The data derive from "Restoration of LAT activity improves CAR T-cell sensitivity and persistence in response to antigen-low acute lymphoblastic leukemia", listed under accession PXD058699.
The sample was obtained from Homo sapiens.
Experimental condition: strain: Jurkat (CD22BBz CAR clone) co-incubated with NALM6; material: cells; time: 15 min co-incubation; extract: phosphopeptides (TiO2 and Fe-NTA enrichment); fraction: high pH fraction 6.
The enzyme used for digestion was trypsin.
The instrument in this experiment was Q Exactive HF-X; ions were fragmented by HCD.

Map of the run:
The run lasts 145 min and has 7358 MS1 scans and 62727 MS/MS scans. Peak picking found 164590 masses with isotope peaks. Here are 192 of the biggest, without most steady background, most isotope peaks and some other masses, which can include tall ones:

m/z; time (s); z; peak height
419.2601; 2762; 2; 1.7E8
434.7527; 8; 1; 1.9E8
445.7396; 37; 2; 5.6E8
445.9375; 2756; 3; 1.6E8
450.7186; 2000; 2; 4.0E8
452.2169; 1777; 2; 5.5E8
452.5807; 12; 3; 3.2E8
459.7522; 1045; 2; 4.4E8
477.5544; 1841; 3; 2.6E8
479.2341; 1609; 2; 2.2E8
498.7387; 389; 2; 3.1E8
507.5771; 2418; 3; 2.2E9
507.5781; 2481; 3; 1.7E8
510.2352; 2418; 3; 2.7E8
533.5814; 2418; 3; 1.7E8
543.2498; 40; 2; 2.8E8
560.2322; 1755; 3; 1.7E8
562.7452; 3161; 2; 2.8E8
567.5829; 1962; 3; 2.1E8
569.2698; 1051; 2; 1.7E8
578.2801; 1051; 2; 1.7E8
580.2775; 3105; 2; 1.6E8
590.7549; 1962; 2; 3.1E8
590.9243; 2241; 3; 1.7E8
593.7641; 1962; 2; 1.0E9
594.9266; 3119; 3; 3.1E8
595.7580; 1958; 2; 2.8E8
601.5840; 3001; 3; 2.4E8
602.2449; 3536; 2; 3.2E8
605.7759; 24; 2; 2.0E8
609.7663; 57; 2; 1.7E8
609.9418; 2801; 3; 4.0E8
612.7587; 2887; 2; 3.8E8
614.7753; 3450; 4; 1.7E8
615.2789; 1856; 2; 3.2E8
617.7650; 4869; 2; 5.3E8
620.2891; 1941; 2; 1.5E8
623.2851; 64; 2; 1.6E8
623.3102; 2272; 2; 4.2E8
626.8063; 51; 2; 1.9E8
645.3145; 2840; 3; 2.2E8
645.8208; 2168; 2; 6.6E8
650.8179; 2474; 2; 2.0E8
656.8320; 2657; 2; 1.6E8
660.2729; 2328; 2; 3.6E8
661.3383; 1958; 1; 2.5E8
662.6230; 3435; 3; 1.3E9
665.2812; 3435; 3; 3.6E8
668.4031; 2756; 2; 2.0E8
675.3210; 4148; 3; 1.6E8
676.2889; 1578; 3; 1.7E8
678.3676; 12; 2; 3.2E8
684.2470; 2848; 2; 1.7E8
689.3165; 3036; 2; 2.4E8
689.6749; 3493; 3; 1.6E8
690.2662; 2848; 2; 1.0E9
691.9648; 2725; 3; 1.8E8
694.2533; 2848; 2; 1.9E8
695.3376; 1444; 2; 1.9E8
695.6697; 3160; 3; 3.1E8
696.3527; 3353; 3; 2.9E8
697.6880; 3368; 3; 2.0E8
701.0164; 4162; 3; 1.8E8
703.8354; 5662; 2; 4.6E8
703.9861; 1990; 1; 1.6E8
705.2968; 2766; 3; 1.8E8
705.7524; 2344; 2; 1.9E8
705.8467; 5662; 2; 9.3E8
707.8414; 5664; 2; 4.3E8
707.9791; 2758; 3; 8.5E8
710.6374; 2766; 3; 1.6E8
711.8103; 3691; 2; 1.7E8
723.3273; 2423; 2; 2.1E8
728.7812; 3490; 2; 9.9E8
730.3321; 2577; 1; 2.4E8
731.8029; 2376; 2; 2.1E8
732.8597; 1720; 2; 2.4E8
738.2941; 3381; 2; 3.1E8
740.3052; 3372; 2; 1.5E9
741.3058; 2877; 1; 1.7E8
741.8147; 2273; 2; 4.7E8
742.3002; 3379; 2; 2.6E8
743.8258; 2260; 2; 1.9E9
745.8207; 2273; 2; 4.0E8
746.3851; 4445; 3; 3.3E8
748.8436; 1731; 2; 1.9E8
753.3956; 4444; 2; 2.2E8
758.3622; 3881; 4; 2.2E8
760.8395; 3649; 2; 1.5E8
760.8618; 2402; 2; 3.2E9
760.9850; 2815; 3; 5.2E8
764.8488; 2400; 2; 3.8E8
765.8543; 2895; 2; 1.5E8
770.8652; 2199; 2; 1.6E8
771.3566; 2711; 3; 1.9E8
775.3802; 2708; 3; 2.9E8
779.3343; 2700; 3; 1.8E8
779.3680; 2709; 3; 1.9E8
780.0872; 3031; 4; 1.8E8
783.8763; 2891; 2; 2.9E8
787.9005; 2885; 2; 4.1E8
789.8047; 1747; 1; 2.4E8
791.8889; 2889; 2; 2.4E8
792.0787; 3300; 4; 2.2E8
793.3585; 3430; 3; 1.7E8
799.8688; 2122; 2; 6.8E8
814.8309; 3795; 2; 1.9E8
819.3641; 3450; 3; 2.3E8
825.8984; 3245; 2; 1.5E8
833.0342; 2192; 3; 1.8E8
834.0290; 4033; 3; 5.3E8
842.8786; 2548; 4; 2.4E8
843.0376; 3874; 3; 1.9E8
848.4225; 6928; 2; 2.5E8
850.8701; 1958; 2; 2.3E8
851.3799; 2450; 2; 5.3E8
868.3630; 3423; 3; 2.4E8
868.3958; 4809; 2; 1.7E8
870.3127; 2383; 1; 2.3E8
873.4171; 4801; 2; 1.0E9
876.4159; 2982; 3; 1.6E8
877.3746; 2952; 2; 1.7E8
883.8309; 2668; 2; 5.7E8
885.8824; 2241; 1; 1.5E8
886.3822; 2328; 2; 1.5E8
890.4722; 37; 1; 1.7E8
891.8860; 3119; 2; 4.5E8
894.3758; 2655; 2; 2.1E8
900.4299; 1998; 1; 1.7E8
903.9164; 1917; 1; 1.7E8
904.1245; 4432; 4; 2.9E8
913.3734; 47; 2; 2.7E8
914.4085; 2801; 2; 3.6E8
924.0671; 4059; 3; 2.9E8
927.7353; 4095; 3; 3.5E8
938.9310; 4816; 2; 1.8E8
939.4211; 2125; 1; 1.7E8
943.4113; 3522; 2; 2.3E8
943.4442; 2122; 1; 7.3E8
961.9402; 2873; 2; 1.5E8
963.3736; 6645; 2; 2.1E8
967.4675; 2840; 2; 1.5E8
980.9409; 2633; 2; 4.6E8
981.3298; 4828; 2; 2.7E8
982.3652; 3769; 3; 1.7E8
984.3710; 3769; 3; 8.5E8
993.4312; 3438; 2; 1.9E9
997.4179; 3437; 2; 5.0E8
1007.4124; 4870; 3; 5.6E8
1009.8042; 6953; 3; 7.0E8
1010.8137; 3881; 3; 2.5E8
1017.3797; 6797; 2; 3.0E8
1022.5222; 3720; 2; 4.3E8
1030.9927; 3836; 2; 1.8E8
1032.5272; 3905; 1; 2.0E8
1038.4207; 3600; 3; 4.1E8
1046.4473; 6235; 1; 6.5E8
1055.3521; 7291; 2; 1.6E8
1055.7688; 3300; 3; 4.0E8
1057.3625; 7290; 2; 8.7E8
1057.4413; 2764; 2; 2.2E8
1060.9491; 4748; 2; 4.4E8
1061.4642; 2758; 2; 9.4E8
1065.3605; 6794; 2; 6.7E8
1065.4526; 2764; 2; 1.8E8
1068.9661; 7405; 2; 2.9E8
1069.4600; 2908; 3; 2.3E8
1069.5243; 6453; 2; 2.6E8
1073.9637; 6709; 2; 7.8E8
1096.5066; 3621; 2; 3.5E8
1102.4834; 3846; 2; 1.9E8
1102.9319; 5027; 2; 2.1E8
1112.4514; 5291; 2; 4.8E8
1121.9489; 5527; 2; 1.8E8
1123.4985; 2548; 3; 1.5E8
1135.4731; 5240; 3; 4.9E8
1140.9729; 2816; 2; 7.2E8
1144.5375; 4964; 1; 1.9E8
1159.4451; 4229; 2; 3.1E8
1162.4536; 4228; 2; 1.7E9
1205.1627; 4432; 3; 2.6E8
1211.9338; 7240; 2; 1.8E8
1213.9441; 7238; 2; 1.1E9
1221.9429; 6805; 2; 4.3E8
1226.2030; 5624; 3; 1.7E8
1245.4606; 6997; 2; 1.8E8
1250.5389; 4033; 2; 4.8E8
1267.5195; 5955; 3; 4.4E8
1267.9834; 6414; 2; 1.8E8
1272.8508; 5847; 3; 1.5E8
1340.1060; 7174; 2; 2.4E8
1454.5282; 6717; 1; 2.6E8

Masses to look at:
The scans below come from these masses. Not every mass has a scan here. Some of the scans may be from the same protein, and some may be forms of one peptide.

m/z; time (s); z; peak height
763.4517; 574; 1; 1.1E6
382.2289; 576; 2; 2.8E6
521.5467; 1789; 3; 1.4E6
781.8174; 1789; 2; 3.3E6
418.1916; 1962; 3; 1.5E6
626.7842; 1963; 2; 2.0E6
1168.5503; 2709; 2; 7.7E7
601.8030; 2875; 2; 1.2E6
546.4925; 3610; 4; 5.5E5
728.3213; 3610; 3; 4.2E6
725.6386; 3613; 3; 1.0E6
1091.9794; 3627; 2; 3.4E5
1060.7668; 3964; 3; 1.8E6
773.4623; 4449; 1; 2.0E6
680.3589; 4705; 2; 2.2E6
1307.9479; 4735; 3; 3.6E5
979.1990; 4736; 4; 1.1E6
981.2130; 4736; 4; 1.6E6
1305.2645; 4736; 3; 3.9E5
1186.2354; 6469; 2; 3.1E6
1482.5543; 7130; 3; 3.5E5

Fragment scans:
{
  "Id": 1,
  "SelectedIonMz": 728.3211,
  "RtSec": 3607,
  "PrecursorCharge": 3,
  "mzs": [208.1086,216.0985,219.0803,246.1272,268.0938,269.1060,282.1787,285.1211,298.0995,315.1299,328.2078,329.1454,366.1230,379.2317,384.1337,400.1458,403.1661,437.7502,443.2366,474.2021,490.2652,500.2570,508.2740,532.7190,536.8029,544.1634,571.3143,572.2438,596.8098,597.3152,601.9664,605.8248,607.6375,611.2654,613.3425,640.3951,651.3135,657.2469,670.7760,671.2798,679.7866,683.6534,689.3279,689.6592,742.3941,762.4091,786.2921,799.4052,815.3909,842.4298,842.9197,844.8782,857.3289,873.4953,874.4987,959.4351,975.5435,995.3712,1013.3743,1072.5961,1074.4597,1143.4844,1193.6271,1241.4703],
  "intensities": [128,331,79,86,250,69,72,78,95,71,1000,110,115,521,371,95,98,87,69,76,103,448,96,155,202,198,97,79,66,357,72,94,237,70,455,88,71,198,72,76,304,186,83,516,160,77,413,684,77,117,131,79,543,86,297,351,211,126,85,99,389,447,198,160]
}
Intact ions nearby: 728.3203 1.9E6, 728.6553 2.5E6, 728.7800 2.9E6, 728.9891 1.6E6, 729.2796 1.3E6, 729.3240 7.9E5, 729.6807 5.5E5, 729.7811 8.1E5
Best match: DMHC[Carbamidomethyl]LEASS[Phospho]PTFSK[Label:2H(4)]EPMK[Label:2H(4)]
How sure: 0.90
Other possibilities: DMHC[Carbamidomethyl]LEAS[Phospho]SPTFSK[Label:2H(4)]EPMK[Label:2H(4)] - 0.10
Protein: Probable helicase senataxin (SETX, Q7Z333)
Peaks accounted for (best match):
219.08 → a2
246.13 → y4-NH3^2
282.18 → y2
366.12 → b3-H2O
379.23 → y3
384.13 → b3
403.17 → C[Carbamidomethyl]LE internal
437.75 → y7^2
474.20 → C[Carbamidomethyl]LEA internal
490.27 → y4-H2O
508.27 → y4
536.80 → y9^2
544.16 → b4
571.31 → y10-H3PO4^2
640.40 → y5
657.25 → b5
786.29 → b6
857.33 → b7
874.50 → y7
975.54 → y8
1013.37 → b9-H3PO4
1072.60 → y9

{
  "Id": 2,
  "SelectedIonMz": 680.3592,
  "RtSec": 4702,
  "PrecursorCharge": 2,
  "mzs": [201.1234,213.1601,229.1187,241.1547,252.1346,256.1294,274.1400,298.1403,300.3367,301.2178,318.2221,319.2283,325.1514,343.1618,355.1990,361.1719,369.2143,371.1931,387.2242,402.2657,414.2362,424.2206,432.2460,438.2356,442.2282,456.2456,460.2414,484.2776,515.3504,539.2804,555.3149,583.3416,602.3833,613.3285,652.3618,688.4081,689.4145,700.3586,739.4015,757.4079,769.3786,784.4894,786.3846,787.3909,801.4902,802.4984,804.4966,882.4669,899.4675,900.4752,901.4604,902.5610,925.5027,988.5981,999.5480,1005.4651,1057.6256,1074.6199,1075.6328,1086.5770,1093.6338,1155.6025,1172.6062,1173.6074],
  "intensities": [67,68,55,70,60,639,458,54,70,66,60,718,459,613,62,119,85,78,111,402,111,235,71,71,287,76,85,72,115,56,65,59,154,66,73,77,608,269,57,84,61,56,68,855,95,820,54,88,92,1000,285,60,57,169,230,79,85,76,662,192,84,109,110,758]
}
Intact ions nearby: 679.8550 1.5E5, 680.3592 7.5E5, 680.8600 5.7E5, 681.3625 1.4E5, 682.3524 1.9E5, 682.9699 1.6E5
Best match: SVSSVLSSLT[Phospho]PAK[Label:2H(4)]
How sure: 0.99
Protein: Metastasis-associated protein MTA1 (MTA1, Q13330)
Peaks accounted for:
201.12 → LS internal
213.16 → VL internal
256.13 → b3-H2O
274.14 → b3
301.22 → y3-H2O
319.23 → y3
343.16 → b4-H2O
361.17 → b4
387.22 → SSVL internal
402.27 → y4-H3PO4
432.25 → a5
442.23 → b5-H2O
460.24 → b5
515.35 → y5-H3PO4
555.31 → b6-H2O
602.38 → y6-H3PO4
613.33 → y5
689.41 → y7-H3PO4
700.36 → y6
769.38 → y7-H2O
787.39 → y7
802.50 → y8-H3PO4
882.47 → y8-H2O
900.48 → y8
988.60 → y10-H3PO4
999.55 → y9
1075.63 → y11-H3PO4
1086.58 → y10
1155.60 → y11-H2O
1173.61 → y11

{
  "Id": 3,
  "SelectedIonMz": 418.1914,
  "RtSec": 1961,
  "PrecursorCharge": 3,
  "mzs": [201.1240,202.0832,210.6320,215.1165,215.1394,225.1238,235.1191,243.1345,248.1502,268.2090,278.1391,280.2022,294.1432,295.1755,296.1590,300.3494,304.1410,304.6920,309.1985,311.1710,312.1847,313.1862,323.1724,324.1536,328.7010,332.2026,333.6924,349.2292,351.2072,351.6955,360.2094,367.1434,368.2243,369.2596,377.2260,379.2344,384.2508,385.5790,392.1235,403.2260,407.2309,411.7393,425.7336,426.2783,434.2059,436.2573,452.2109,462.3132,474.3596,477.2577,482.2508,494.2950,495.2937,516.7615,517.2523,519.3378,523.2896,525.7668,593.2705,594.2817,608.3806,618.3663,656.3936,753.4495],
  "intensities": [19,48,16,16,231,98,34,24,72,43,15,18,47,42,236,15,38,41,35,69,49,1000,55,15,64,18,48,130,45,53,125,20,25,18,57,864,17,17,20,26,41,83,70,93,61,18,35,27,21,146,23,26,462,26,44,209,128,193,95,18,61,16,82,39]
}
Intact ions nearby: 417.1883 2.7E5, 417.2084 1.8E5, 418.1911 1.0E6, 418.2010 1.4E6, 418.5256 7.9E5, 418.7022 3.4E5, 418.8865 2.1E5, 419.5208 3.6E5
Best match: SNMS[Phospho]PHGLPAR[Label:13C(6)]
How sure: 0.99
Protein: Metastasis-associated protein MTA1 (MTA1, Q13330)
Peaks accounted for:
202.08 → b2
328.70 → y6^2
332.20 → y3-NH3
349.23 → y3
377.23 → y7^2
411.74 → y8-H3PO4^2
452.21 → b9-H3PO4^2
462.31 → y4
477.26 → y9-H3PO4^2
519.34 → y5
656.39 → y6
753.45 → y7

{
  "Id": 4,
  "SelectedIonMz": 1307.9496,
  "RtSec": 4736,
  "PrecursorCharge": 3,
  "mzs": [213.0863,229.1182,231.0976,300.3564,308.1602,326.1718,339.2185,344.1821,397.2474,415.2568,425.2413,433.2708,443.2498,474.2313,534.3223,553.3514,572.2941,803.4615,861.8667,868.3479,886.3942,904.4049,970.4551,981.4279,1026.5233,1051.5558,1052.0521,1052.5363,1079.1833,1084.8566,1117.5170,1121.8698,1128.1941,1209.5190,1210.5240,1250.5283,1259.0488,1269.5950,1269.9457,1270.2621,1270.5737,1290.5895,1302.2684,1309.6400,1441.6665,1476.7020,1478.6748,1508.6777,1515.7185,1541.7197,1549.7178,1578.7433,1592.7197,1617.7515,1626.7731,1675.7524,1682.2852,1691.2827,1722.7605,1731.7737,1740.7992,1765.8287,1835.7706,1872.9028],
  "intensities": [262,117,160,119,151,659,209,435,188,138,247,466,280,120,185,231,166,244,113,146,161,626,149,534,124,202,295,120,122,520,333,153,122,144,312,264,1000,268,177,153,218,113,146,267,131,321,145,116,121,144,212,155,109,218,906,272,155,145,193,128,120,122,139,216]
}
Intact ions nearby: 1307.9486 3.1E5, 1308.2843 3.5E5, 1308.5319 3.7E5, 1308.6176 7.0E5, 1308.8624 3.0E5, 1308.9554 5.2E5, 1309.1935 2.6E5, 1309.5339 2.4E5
Best match: ETLVEPGS[Phospho]FSQQNGEHPK[Label:2H(4)]PALDTGYETEQDTITSK[Label:2H(4)]
How sure: 0.45
Other possibilities: ETLVEPGSFS[Phospho]QQNGEHPK[Label:2H(4)]PALDTGYETEQDTITSK[Label:2H(4)] - 0.45
Protein: Semaphorin-4D (SEMA4D, Q92854)
Peaks accounted for (best match):
213.09 → b2-H2O
231.10 → b2
326.17 → b3-H2O
339.22 → y3
344.18 → b3
415.26 → a4
425.24 → b4-H2O
443.25 → b4
553.35 → y5
572.29 → b5
1026.52 → y9
1302.27 → parent-NH3^3
1476.70 → y13
1578.74 → b29-H3PO4^2
1626.77 → y30-H3PO4^2
1722.76 → b16-H3PO4
1731.77 → y31-NH3^2
1872.90 → y17

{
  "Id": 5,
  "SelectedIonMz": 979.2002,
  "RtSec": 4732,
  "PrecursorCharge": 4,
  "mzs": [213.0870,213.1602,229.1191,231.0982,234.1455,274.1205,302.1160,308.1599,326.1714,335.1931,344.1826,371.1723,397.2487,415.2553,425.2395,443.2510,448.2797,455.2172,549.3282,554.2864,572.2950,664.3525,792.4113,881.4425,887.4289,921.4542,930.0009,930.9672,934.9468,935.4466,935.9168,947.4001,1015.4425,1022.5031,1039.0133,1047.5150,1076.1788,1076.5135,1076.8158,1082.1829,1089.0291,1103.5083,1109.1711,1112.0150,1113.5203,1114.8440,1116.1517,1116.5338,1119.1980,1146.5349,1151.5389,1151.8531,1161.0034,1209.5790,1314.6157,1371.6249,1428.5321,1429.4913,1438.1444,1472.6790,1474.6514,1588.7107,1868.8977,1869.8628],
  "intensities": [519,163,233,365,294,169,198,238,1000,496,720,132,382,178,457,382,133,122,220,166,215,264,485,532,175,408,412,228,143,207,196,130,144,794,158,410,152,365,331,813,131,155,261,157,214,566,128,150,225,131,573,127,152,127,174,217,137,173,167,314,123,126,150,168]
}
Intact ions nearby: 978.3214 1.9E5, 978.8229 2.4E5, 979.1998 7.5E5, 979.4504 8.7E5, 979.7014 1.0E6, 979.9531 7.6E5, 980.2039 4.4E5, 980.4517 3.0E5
Best match: ETLVEPGSFS[Phospho]QQNGEHPKPALDTGYETEQDTITSK
How sure: 0.50
Other possibilities: ETLVEPGS[Phospho]FSQQNGEHPKPALDTGYETEQDTITSK - 0.50
Protein: Semaphorin-4D (SEMA4D, Q92854)
Peaks accounted for (best match):
213.09 → b2-H2O
213.16 → LV internal
229.12 → VE internal
231.10 → b2
234.15 → y2
326.17 → b3-H2O
335.19 → y3
344.18 → b3
415.26 → a4
425.24 → b4-H2O
443.25 → b4
448.28 → y4
549.33 → y5
554.29 → b5-H2O
572.30 → b5
664.35 → y6
792.41 → y7
921.45 → y8
934.95 → y17^2
935.45 → y17^2 isotope
1022.50 → y9
1039.01 → y19-NH3^2
1047.52 → y19^2
1114.84 → y30^3
1151.54 → y10
1314.62 → y11
1371.62 → y12
1472.68 → y13

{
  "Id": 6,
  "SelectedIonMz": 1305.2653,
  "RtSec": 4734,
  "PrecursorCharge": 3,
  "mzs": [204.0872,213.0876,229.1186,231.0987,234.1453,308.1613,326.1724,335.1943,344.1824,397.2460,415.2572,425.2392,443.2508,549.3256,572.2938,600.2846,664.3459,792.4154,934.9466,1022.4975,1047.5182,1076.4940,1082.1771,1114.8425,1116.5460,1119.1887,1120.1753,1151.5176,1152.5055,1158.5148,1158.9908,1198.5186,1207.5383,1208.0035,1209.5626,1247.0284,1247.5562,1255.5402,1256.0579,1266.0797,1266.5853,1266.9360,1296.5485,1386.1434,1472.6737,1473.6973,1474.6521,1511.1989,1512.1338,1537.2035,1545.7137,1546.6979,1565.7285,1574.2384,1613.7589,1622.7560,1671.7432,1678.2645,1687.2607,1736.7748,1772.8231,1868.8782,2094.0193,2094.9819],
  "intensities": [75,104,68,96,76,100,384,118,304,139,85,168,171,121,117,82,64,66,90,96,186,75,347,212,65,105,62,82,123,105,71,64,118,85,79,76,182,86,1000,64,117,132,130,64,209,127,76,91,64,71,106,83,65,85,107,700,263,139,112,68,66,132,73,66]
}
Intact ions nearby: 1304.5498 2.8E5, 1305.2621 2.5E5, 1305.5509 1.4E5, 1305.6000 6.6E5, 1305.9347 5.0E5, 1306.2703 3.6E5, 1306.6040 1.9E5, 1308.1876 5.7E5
Best match: ETLVEPGS[Phospho]FSQQNGEHPKPALDTGYETEQDTITSK
How sure: 0.80
Other possibilities: ETLVEPGSFS[Phospho]QQNGEHPKPALDTGYETEQDTITSK - 0.20
Protein: Semaphorin-4D (SEMA4D, Q92854)
Peaks accounted for (best match):
213.09 → b2-H2O
229.12 → VE internal
231.10 → b2
234.15 → y2
326.17 → b3-H2O
335.19 → y3
344.18 → b3
415.26 → a4
425.24 → b4-H2O
443.25 → b4
549.33 → y5
572.29 → b5
664.35 → y6
792.42 → y7
934.95 → y17^2
1022.50 → y9
1047.52 → y19^2
1255.54 → b11
1266.08 → y23^2
1266.59 → y23^2 isotope
1472.67 → y13
1511.20 → y27^2
1545.71 → y28-H3PO4^2
1574.24 → y29-H3PO4^2
1622.76 → y30-H3PO4^2
1671.74 → y30^2
1687.26 → y31-H3PO4^2
1868.88 → y17
2094.02 → y19

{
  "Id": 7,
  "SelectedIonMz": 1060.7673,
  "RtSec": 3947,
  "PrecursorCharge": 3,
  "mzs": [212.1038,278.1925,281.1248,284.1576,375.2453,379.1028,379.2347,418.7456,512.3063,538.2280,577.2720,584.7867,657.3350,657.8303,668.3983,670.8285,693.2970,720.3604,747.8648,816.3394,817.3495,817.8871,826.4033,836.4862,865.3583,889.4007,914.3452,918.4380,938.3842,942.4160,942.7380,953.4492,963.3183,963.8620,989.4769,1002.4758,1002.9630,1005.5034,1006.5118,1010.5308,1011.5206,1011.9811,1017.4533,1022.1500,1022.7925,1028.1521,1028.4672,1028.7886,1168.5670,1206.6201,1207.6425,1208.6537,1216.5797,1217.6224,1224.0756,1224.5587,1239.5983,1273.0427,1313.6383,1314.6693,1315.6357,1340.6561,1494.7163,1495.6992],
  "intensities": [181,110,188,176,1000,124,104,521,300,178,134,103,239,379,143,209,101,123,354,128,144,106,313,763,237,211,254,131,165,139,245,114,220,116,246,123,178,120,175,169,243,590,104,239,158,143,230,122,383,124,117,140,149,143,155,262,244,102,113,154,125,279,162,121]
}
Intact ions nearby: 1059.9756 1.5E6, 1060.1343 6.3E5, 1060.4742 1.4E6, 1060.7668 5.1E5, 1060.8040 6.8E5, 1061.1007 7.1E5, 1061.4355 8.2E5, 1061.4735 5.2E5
Best match: AGEPNS[Phospho]PDAEEANS[Phospho]PDVTAGC[Carbamidomethyl]DPAGVHPPR[Label:13C(6)]
How sure: 0.90
Protein: RNA cytosine C(5)-methyltransferase NSUN2 (NSUN2, Q08J23)
Peaks accounted for:
278.19 → y2
375.25 → y3
379.10 → PNS[Phospho] internal
418.75 → y8^2
512.31 → y4
538.23 → b6-H3PO4
584.79 → y11^2
668.40 → y6
670.83 → y13^2
720.36 → y14^2
817.89 → y16-NH3^2
826.40 → y16^2
836.49 → y8
953.45 → y19-H3PO4^2
1168.57 → y11
1239.60 → y12
1273.04 → y24^2
1340.66 → y13

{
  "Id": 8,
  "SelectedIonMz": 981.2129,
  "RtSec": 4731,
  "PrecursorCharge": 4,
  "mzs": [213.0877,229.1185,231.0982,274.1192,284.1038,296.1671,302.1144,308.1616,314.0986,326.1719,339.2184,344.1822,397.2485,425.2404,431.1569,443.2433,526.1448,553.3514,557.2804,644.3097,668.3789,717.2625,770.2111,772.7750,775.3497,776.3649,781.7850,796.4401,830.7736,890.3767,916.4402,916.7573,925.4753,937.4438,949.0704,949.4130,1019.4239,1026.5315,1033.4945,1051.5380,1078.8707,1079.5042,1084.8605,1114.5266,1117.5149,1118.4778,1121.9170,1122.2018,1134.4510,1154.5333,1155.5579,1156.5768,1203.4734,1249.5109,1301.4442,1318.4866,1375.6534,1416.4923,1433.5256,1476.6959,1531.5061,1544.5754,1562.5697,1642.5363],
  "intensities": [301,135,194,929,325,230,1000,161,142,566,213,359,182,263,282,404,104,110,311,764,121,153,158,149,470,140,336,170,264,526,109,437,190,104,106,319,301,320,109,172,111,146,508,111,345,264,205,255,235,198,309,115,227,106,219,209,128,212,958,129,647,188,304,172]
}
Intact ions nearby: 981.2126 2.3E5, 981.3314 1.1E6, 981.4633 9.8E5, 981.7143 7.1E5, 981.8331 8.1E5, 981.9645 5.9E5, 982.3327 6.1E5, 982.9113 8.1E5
Best match: ETLVEPGS[Phospho]FSQQNGEHPK[Label:2H(4)]PALDTGYETEQDTITSK[Label:2H(4)]
How sure: 0.45
Other possibilities: ETLVEPGSFS[Phospho]QQNGEHPK[Label:2H(4)]PALDTGYETEQDTITSK[Label:2H(4)] - 0.45
Protein: Semaphorin-4D (SEMA4D, Q92854)
Peaks accounted for (best match):
213.09 → b2-H2O
231.10 → b2
326.17 → b3-H2O
339.22 → y3
344.18 → b3
425.24 → b4-H2O
443.24 → b4
553.35 → y5
668.38 → y6
796.44 → y7
925.48 → y8
1026.53 → y9
1051.54 → y19^2
1117.51 → y30^3
1155.56 → y10
1375.65 → y12
1476.70 → y13

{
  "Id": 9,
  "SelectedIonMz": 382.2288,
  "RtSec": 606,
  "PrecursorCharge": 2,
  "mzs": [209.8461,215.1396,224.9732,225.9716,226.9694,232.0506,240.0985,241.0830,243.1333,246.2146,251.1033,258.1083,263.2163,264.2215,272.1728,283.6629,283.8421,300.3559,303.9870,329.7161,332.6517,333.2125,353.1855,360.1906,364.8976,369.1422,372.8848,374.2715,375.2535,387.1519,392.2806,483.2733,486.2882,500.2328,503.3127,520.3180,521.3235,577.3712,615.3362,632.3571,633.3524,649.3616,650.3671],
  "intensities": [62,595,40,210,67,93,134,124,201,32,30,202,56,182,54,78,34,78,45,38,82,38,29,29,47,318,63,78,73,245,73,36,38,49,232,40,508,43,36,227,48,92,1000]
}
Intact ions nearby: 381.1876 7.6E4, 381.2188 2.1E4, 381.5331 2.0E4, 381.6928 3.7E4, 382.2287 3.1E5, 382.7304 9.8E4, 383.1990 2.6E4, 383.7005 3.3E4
Best match: LEEAGIK[Label:2H(4)]
How sure: 0.95
Protein: Terminal nucleotidyltransferase 5C (TENT5C, Q5VWP2)
Peaks accounted for:
215.14 → a2
240.10 → EAG-H2O internal
243.13 → b2
258.11 → EAG internal
264.22 → y2
374.27 → y4-H2O
375.25 → y4-NH3
387.15 → EEAG internal
392.28 → y4
500.23 → b5
503.31 → y5-H2O
521.32 → y5
632.36 → y6-H2O
650.37 → y6

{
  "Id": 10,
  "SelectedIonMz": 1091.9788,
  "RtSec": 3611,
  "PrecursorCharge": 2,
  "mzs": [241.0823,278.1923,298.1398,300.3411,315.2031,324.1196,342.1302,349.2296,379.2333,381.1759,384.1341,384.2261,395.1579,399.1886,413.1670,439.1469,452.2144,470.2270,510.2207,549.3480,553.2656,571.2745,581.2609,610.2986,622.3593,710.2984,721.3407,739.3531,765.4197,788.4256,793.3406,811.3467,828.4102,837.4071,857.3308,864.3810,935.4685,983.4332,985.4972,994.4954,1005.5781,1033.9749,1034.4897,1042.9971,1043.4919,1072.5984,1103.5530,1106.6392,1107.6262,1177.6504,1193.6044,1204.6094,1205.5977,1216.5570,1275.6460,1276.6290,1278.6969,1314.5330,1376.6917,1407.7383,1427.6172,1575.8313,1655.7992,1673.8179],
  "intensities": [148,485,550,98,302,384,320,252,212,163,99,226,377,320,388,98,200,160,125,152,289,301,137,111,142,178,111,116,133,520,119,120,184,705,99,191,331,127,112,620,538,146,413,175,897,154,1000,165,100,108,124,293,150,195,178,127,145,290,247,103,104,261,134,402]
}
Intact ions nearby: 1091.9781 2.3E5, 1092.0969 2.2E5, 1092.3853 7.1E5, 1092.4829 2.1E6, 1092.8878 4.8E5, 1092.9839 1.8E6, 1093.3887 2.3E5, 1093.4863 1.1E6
Best match: not identified

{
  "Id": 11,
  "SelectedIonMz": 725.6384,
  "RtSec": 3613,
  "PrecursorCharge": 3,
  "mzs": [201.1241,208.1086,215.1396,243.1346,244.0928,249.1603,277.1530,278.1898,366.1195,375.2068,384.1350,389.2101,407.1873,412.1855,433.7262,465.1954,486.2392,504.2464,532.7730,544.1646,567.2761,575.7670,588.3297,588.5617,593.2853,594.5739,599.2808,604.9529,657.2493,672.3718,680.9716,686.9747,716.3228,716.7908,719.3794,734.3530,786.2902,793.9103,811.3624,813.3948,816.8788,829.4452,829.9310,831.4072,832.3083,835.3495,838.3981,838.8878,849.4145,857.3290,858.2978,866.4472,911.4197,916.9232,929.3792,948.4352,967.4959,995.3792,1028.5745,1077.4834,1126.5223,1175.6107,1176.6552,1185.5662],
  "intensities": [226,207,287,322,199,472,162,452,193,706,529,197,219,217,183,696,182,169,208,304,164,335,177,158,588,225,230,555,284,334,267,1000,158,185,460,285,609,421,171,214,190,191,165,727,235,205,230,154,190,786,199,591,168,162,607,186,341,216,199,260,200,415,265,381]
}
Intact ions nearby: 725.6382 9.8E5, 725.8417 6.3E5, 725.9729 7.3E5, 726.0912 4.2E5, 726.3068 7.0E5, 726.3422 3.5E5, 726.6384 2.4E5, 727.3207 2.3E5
Compared with scan 1, this peptide measures about 8.05 Da lighter. The peaks in common include that scan's b3, b4, b5, b6 and b7. Shifted by that mass, divided by the ion's charge: that scan's y7 to 866.45, y7^2 to 433.73, y8 to 967.50, y9^2 to 532.77.
Best match: DMHC[Carbamidomethyl]LEASS[Phospho]PTFSKEPMK
How sure: 0.75
Other possibilities: DMHC[Carbamidomethyl]LEAS[Phospho]SPTFSKEPMK - 0.25
Protein: Probable helicase senataxin (SETX, Q7Z333)
Peaks accounted for (best match):
366.12 → b3-H2O
375.21 → y3
384.14 → b3
433.73 → y7^2
486.24 → y4-H2O
504.25 → y4
532.77 → y9^2
544.16 → b4
657.25 → b5
719.38 → y6
786.29 → b6
849.41 → y7-NH3
857.33 → b7
866.45 → y7
967.50 → y8

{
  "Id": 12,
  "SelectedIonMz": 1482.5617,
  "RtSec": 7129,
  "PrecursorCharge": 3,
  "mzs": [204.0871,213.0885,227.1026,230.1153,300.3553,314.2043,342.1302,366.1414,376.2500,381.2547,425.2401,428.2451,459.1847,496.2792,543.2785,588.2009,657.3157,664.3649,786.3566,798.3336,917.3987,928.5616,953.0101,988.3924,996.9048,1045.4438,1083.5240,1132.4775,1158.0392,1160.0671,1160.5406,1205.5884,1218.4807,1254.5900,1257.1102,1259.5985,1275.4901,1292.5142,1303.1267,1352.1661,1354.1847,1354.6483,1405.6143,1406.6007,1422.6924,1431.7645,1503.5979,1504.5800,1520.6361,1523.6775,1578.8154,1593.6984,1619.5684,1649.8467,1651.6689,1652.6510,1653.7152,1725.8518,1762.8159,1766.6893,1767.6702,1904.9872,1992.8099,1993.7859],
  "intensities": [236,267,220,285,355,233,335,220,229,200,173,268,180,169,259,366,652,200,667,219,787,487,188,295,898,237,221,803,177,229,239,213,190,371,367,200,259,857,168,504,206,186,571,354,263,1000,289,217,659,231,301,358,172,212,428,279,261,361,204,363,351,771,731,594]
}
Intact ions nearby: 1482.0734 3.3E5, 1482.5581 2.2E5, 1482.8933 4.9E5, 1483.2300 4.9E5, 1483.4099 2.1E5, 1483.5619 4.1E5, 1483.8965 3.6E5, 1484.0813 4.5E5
Best match: EGEPDS[Phospho]S[Phospho]SDAEEDNLFLTQNDPEDMDLC[Carbamidomethyl]SQMENDNYK[Label:2H(4)]
How sure: 0.20
Other possibilities: EGEPDSS[Phospho]S[Phospho]DAEEDNLFLTQNDPEDMDLC[Carbamidomethyl]SQMENDNYK[Label:2H(4)] - 0.20; EGEPDS[Phospho]SS[Phospho]DAEEDNLFLTQNDPEDMDLC[Carbamidomethyl]SQMENDNYK[Label:2H(4)] - 0.20; EGEPDSS[Phospho]SDAEEDNLFLT[Phospho]QNDPEDMDLC[Carbamidomethyl]SQMENDNYK[Label:2H(4)] - 0.10
Protein: Probable helicase senataxin (SETX, Q7Z333), if the peptide is right
Peaks accounted for (best match):
213.09 → PD internal
227.10 → EP internal
230.12 → TQ internal
314.20 → y2
342.13 → EPD internal
428.25 → y3
459.18 → TQND internal
543.28 → y4
588.20 → PEDMD internal
657.32 → y5
786.36 → y6
917.40 → y7
988.39 → y16-NH3^2
996.90 → y16^2
1045.44 → y8
1132.48 → y9
1275.49 → y10-NH3
1292.51 → y10
1405.61 → y11
1503.60 → y12-NH3
1520.64 → y12
1651.67 → y13
1766.69 → y14
1992.81 → y16

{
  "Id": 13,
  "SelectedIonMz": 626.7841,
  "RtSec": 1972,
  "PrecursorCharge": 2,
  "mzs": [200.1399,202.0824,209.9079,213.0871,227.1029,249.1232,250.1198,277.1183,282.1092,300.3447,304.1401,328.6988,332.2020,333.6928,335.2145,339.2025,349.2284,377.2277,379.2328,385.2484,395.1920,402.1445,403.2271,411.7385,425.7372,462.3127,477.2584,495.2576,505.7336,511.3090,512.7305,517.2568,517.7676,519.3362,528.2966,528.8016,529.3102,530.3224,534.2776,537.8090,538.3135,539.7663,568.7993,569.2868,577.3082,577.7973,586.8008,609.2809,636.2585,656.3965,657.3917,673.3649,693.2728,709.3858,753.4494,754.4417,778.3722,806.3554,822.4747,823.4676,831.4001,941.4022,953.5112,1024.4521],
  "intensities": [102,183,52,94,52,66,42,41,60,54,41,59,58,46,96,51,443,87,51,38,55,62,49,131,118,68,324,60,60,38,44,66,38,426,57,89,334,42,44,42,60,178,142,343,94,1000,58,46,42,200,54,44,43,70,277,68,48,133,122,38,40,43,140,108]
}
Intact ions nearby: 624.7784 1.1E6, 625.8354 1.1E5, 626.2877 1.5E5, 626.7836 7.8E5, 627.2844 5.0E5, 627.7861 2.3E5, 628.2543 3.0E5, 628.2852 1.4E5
The same neutral mass as scan 3, at another charge and at about the same time. The peaks in common include that scan's b2, y3, y4, y5, y6, y6^2, y7 and y7^2.
Best match: SNMS[Phospho]PHGLPAR[Label:13C(6)]
How sure: 0.99
Protein: Metastasis-associated protein MTA1 (MTA1, Q13330)
Peaks accounted for:
202.08 → b2
328.70 → y6^2
332.20 → y3-NH3
339.20 → GLPA internal
349.23 → y3
377.23 → y7^2
402.14 → b4-H3PO4
411.74 → y8-H3PO4^2
462.31 → y4
477.26 → y9-H3PO4^2
519.34 → y5
534.28 → y10-H3PO4^2
577.80 → parent-H3PO4^2
636.26 → b6-H3PO4
656.40 → y6
693.27 → b7-H3PO4
753.45 → y7
806.36 → b8-H3PO4
822.47 → y8-H3PO4
953.51 → y9-H3PO4

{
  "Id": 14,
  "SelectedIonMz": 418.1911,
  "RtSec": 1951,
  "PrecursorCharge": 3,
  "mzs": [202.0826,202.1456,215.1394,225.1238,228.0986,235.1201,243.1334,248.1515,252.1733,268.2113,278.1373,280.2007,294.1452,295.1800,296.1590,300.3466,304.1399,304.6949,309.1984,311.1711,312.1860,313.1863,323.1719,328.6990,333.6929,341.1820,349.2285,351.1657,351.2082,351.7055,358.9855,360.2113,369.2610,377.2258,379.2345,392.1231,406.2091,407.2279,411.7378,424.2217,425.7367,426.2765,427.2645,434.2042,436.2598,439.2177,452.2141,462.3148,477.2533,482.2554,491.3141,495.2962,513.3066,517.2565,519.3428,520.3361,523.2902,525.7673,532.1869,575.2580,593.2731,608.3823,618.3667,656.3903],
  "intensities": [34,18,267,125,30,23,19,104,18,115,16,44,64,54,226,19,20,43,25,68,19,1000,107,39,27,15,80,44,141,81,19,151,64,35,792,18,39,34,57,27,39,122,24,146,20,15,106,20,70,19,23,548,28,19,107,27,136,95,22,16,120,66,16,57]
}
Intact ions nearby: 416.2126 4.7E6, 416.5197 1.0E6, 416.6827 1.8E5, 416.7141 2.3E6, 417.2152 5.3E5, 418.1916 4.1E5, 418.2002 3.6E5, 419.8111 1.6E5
Same precursor as scan 3 and at about the same time. The peaks in common include scan 3's b2, y3, y4, y5, y6, y6^2 and y7^2.
Best match: SNMS[Phospho]PHGLPAR[Label:13C(6)]
How sure: 0.85
Protein: Metastasis-associated protein MTA1 (MTA1, Q13330)
Peaks accounted for:
202.08 → b2
252.17 → y2
328.70 → y6^2
349.23 → y3
351.17 → y9^3
377.23 → y7^2
411.74 → y8-H3PO4^2
452.21 → b9-H3PO4^2
462.31 → y4
477.25 → y9-H3PO4^2
519.34 → y5
656.39 → y6

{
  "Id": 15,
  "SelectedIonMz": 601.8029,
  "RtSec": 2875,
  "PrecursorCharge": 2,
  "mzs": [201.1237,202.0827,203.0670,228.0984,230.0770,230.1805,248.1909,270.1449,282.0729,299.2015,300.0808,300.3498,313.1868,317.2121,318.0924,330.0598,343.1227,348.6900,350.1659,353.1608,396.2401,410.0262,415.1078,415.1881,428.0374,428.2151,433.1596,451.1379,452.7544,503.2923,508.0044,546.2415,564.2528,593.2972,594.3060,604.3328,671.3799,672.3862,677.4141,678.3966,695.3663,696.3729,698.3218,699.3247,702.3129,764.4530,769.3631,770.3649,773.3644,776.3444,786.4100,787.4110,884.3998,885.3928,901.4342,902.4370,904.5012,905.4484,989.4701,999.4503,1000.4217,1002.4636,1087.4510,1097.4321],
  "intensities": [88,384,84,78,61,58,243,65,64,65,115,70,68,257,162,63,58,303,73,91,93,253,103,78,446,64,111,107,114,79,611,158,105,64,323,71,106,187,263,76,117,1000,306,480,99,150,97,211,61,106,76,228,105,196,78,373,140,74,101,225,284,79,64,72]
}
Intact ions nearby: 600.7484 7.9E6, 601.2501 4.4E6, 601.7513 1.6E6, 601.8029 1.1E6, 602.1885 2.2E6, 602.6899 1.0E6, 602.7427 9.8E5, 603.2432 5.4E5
Best match: SLS[Phospho]ASPALGSTK[Label:2H(4)]
How sure: 0.85
Protein: NAD kinase (NADK, O95544)
Peaks accounted for:
201.12 → b2
270.14 → b3-H3PO4
396.24 → y4
428.22 → b5-H3PO4
452.75 → y10-H3PO4^2
677.41 → y7
764.45 → y8
904.50 → y10-H3PO4

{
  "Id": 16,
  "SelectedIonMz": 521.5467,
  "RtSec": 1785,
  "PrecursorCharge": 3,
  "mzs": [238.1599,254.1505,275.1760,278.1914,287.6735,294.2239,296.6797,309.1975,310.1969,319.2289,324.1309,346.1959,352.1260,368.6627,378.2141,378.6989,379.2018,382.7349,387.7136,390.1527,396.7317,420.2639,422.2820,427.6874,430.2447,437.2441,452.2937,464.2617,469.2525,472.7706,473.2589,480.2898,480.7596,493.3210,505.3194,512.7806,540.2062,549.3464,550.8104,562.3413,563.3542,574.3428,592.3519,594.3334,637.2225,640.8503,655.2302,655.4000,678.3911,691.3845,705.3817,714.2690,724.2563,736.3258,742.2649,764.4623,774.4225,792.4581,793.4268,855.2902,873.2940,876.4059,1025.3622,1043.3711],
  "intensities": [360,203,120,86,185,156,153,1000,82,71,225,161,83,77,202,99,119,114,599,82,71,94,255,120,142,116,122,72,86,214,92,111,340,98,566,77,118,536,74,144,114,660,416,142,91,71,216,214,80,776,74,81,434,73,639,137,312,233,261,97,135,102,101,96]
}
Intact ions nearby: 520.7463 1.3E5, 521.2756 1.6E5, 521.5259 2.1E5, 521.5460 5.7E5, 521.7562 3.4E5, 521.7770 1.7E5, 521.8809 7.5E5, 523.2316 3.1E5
Best match: GHESEDSMST[Phospho]LAGR[Label:13C(6)]
How sure: 0.90
Other possibilities: GHESEDSMS[Phospho]TLAGR[Label:13C(6)] - 0.05
Protein: Neogenin (NEO1, Q92859)
Peaks accounted for (best match):
238.16 → y2
296.68 → y6-H3PO4^2
309.20 → y3
324.13 → b3
422.28 → y4
505.32 → y5-H3PO4
540.21 → b5
592.35 → y6-H3PO4
637.22 → b6-H2O
655.23 → b6
714.27 → a7
724.26 → b7-H2O
742.26 → b7
855.29 → b8-H2O
873.29 → b8
1043.37 → b10-H3PO4

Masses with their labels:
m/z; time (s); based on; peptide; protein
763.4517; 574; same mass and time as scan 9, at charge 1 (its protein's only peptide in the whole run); LEEAGIK[Label:2H(4)]; TENT5C (rests on one peptide)
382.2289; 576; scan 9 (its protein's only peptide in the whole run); LEEAGIK[Label:2H(4)]; TENT5C (rests on one peptide)
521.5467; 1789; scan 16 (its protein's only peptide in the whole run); GHESEDSMST[Phospho]LAGR[Label:13C(6)] (site uncertain); NEO1 (rests on one peptide)
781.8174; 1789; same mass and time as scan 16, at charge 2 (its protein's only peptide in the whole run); GHESEDSMST[Phospho]LAGR[Label:13C(6)] (site uncertain); NEO1 (rests on one peptide)
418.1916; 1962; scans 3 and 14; SNMS[Phospho]PHGLPAR[Label:13C(6)]; MTA1
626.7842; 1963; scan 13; SNMS[Phospho]PHGLPAR[Label:13C(6)]; MTA1
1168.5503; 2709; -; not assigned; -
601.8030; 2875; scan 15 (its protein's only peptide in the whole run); SLS[Phospho]ASPALGSTK[Label:2H(4)]; NADK (rests on one peptide)
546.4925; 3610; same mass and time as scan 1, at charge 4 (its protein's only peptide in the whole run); DMHC[Carbamidomethyl]LEASS[Phospho]PTFSK[Label:2H(4)]EPMK[Label:2H(4)] (site uncertain); SETX (rests on one peptide)
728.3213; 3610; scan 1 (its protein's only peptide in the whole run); DMHC[Carbamidomethyl]LEASS[Phospho]PTFSK[Label:2H(4)]EPMK[Label:2H(4)] (site uncertain); SETX (rests on one peptide)
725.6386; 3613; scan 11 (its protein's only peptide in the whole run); DMHC[Carbamidomethyl]LEASS[Phospho]PTFSKEPMK (site uncertain); SETX (rests on one peptide)
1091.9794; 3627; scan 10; not assigned; -
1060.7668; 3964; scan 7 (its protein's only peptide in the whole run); AGEPNS[Phospho]PDAEEANS[Phospho]PDVTAGC[Carbamidomethyl]DPAGVHPPR[Label:13C(6)]; NSUN2 (rests on one peptide)
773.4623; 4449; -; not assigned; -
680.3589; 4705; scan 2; SVSSVLSSLT[Phospho]PAK[Label:2H(4)]; MTA1
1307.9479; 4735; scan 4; ETLVEPGS[Phospho]FSQQNGEHPK[Label:2H(4)]PALDTGYETEQDTITSK[Label:2H(4)] (site uncertain); SEMA4D
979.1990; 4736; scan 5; ETLVEPGSFS[Phospho]QQNGEHPKPALDTGYETEQDTITSK (site uncertain); SEMA4D
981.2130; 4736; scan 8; ETLVEPGS[Phospho]FSQQNGEHPK[Label:2H(4)]PALDTGYETEQDTITSK[Label:2H(4)] (site uncertain); SEMA4D
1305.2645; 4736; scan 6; ETLVEPGS[Phospho]FSQQNGEHPKPALDTGYETEQDTITSK (site uncertain); SEMA4D
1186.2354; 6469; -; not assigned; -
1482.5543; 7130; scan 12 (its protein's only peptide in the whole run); EGEPDS[Phospho]S[Phospho]SDAEEDNLFLTQNDPEDMDLC[Carbamidomethyl]SQMENDNYK[Label:2H(4)] (only a guess); SETX, if the peptide is right (rests on one peptide)

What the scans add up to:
- Scans 2, 3, 13 and 14: 2 peptides of Metastasis-associated protein MTA1 (MTA1, Q13330). These scans cover residues 446-456 and 555-567 of its 715 residues.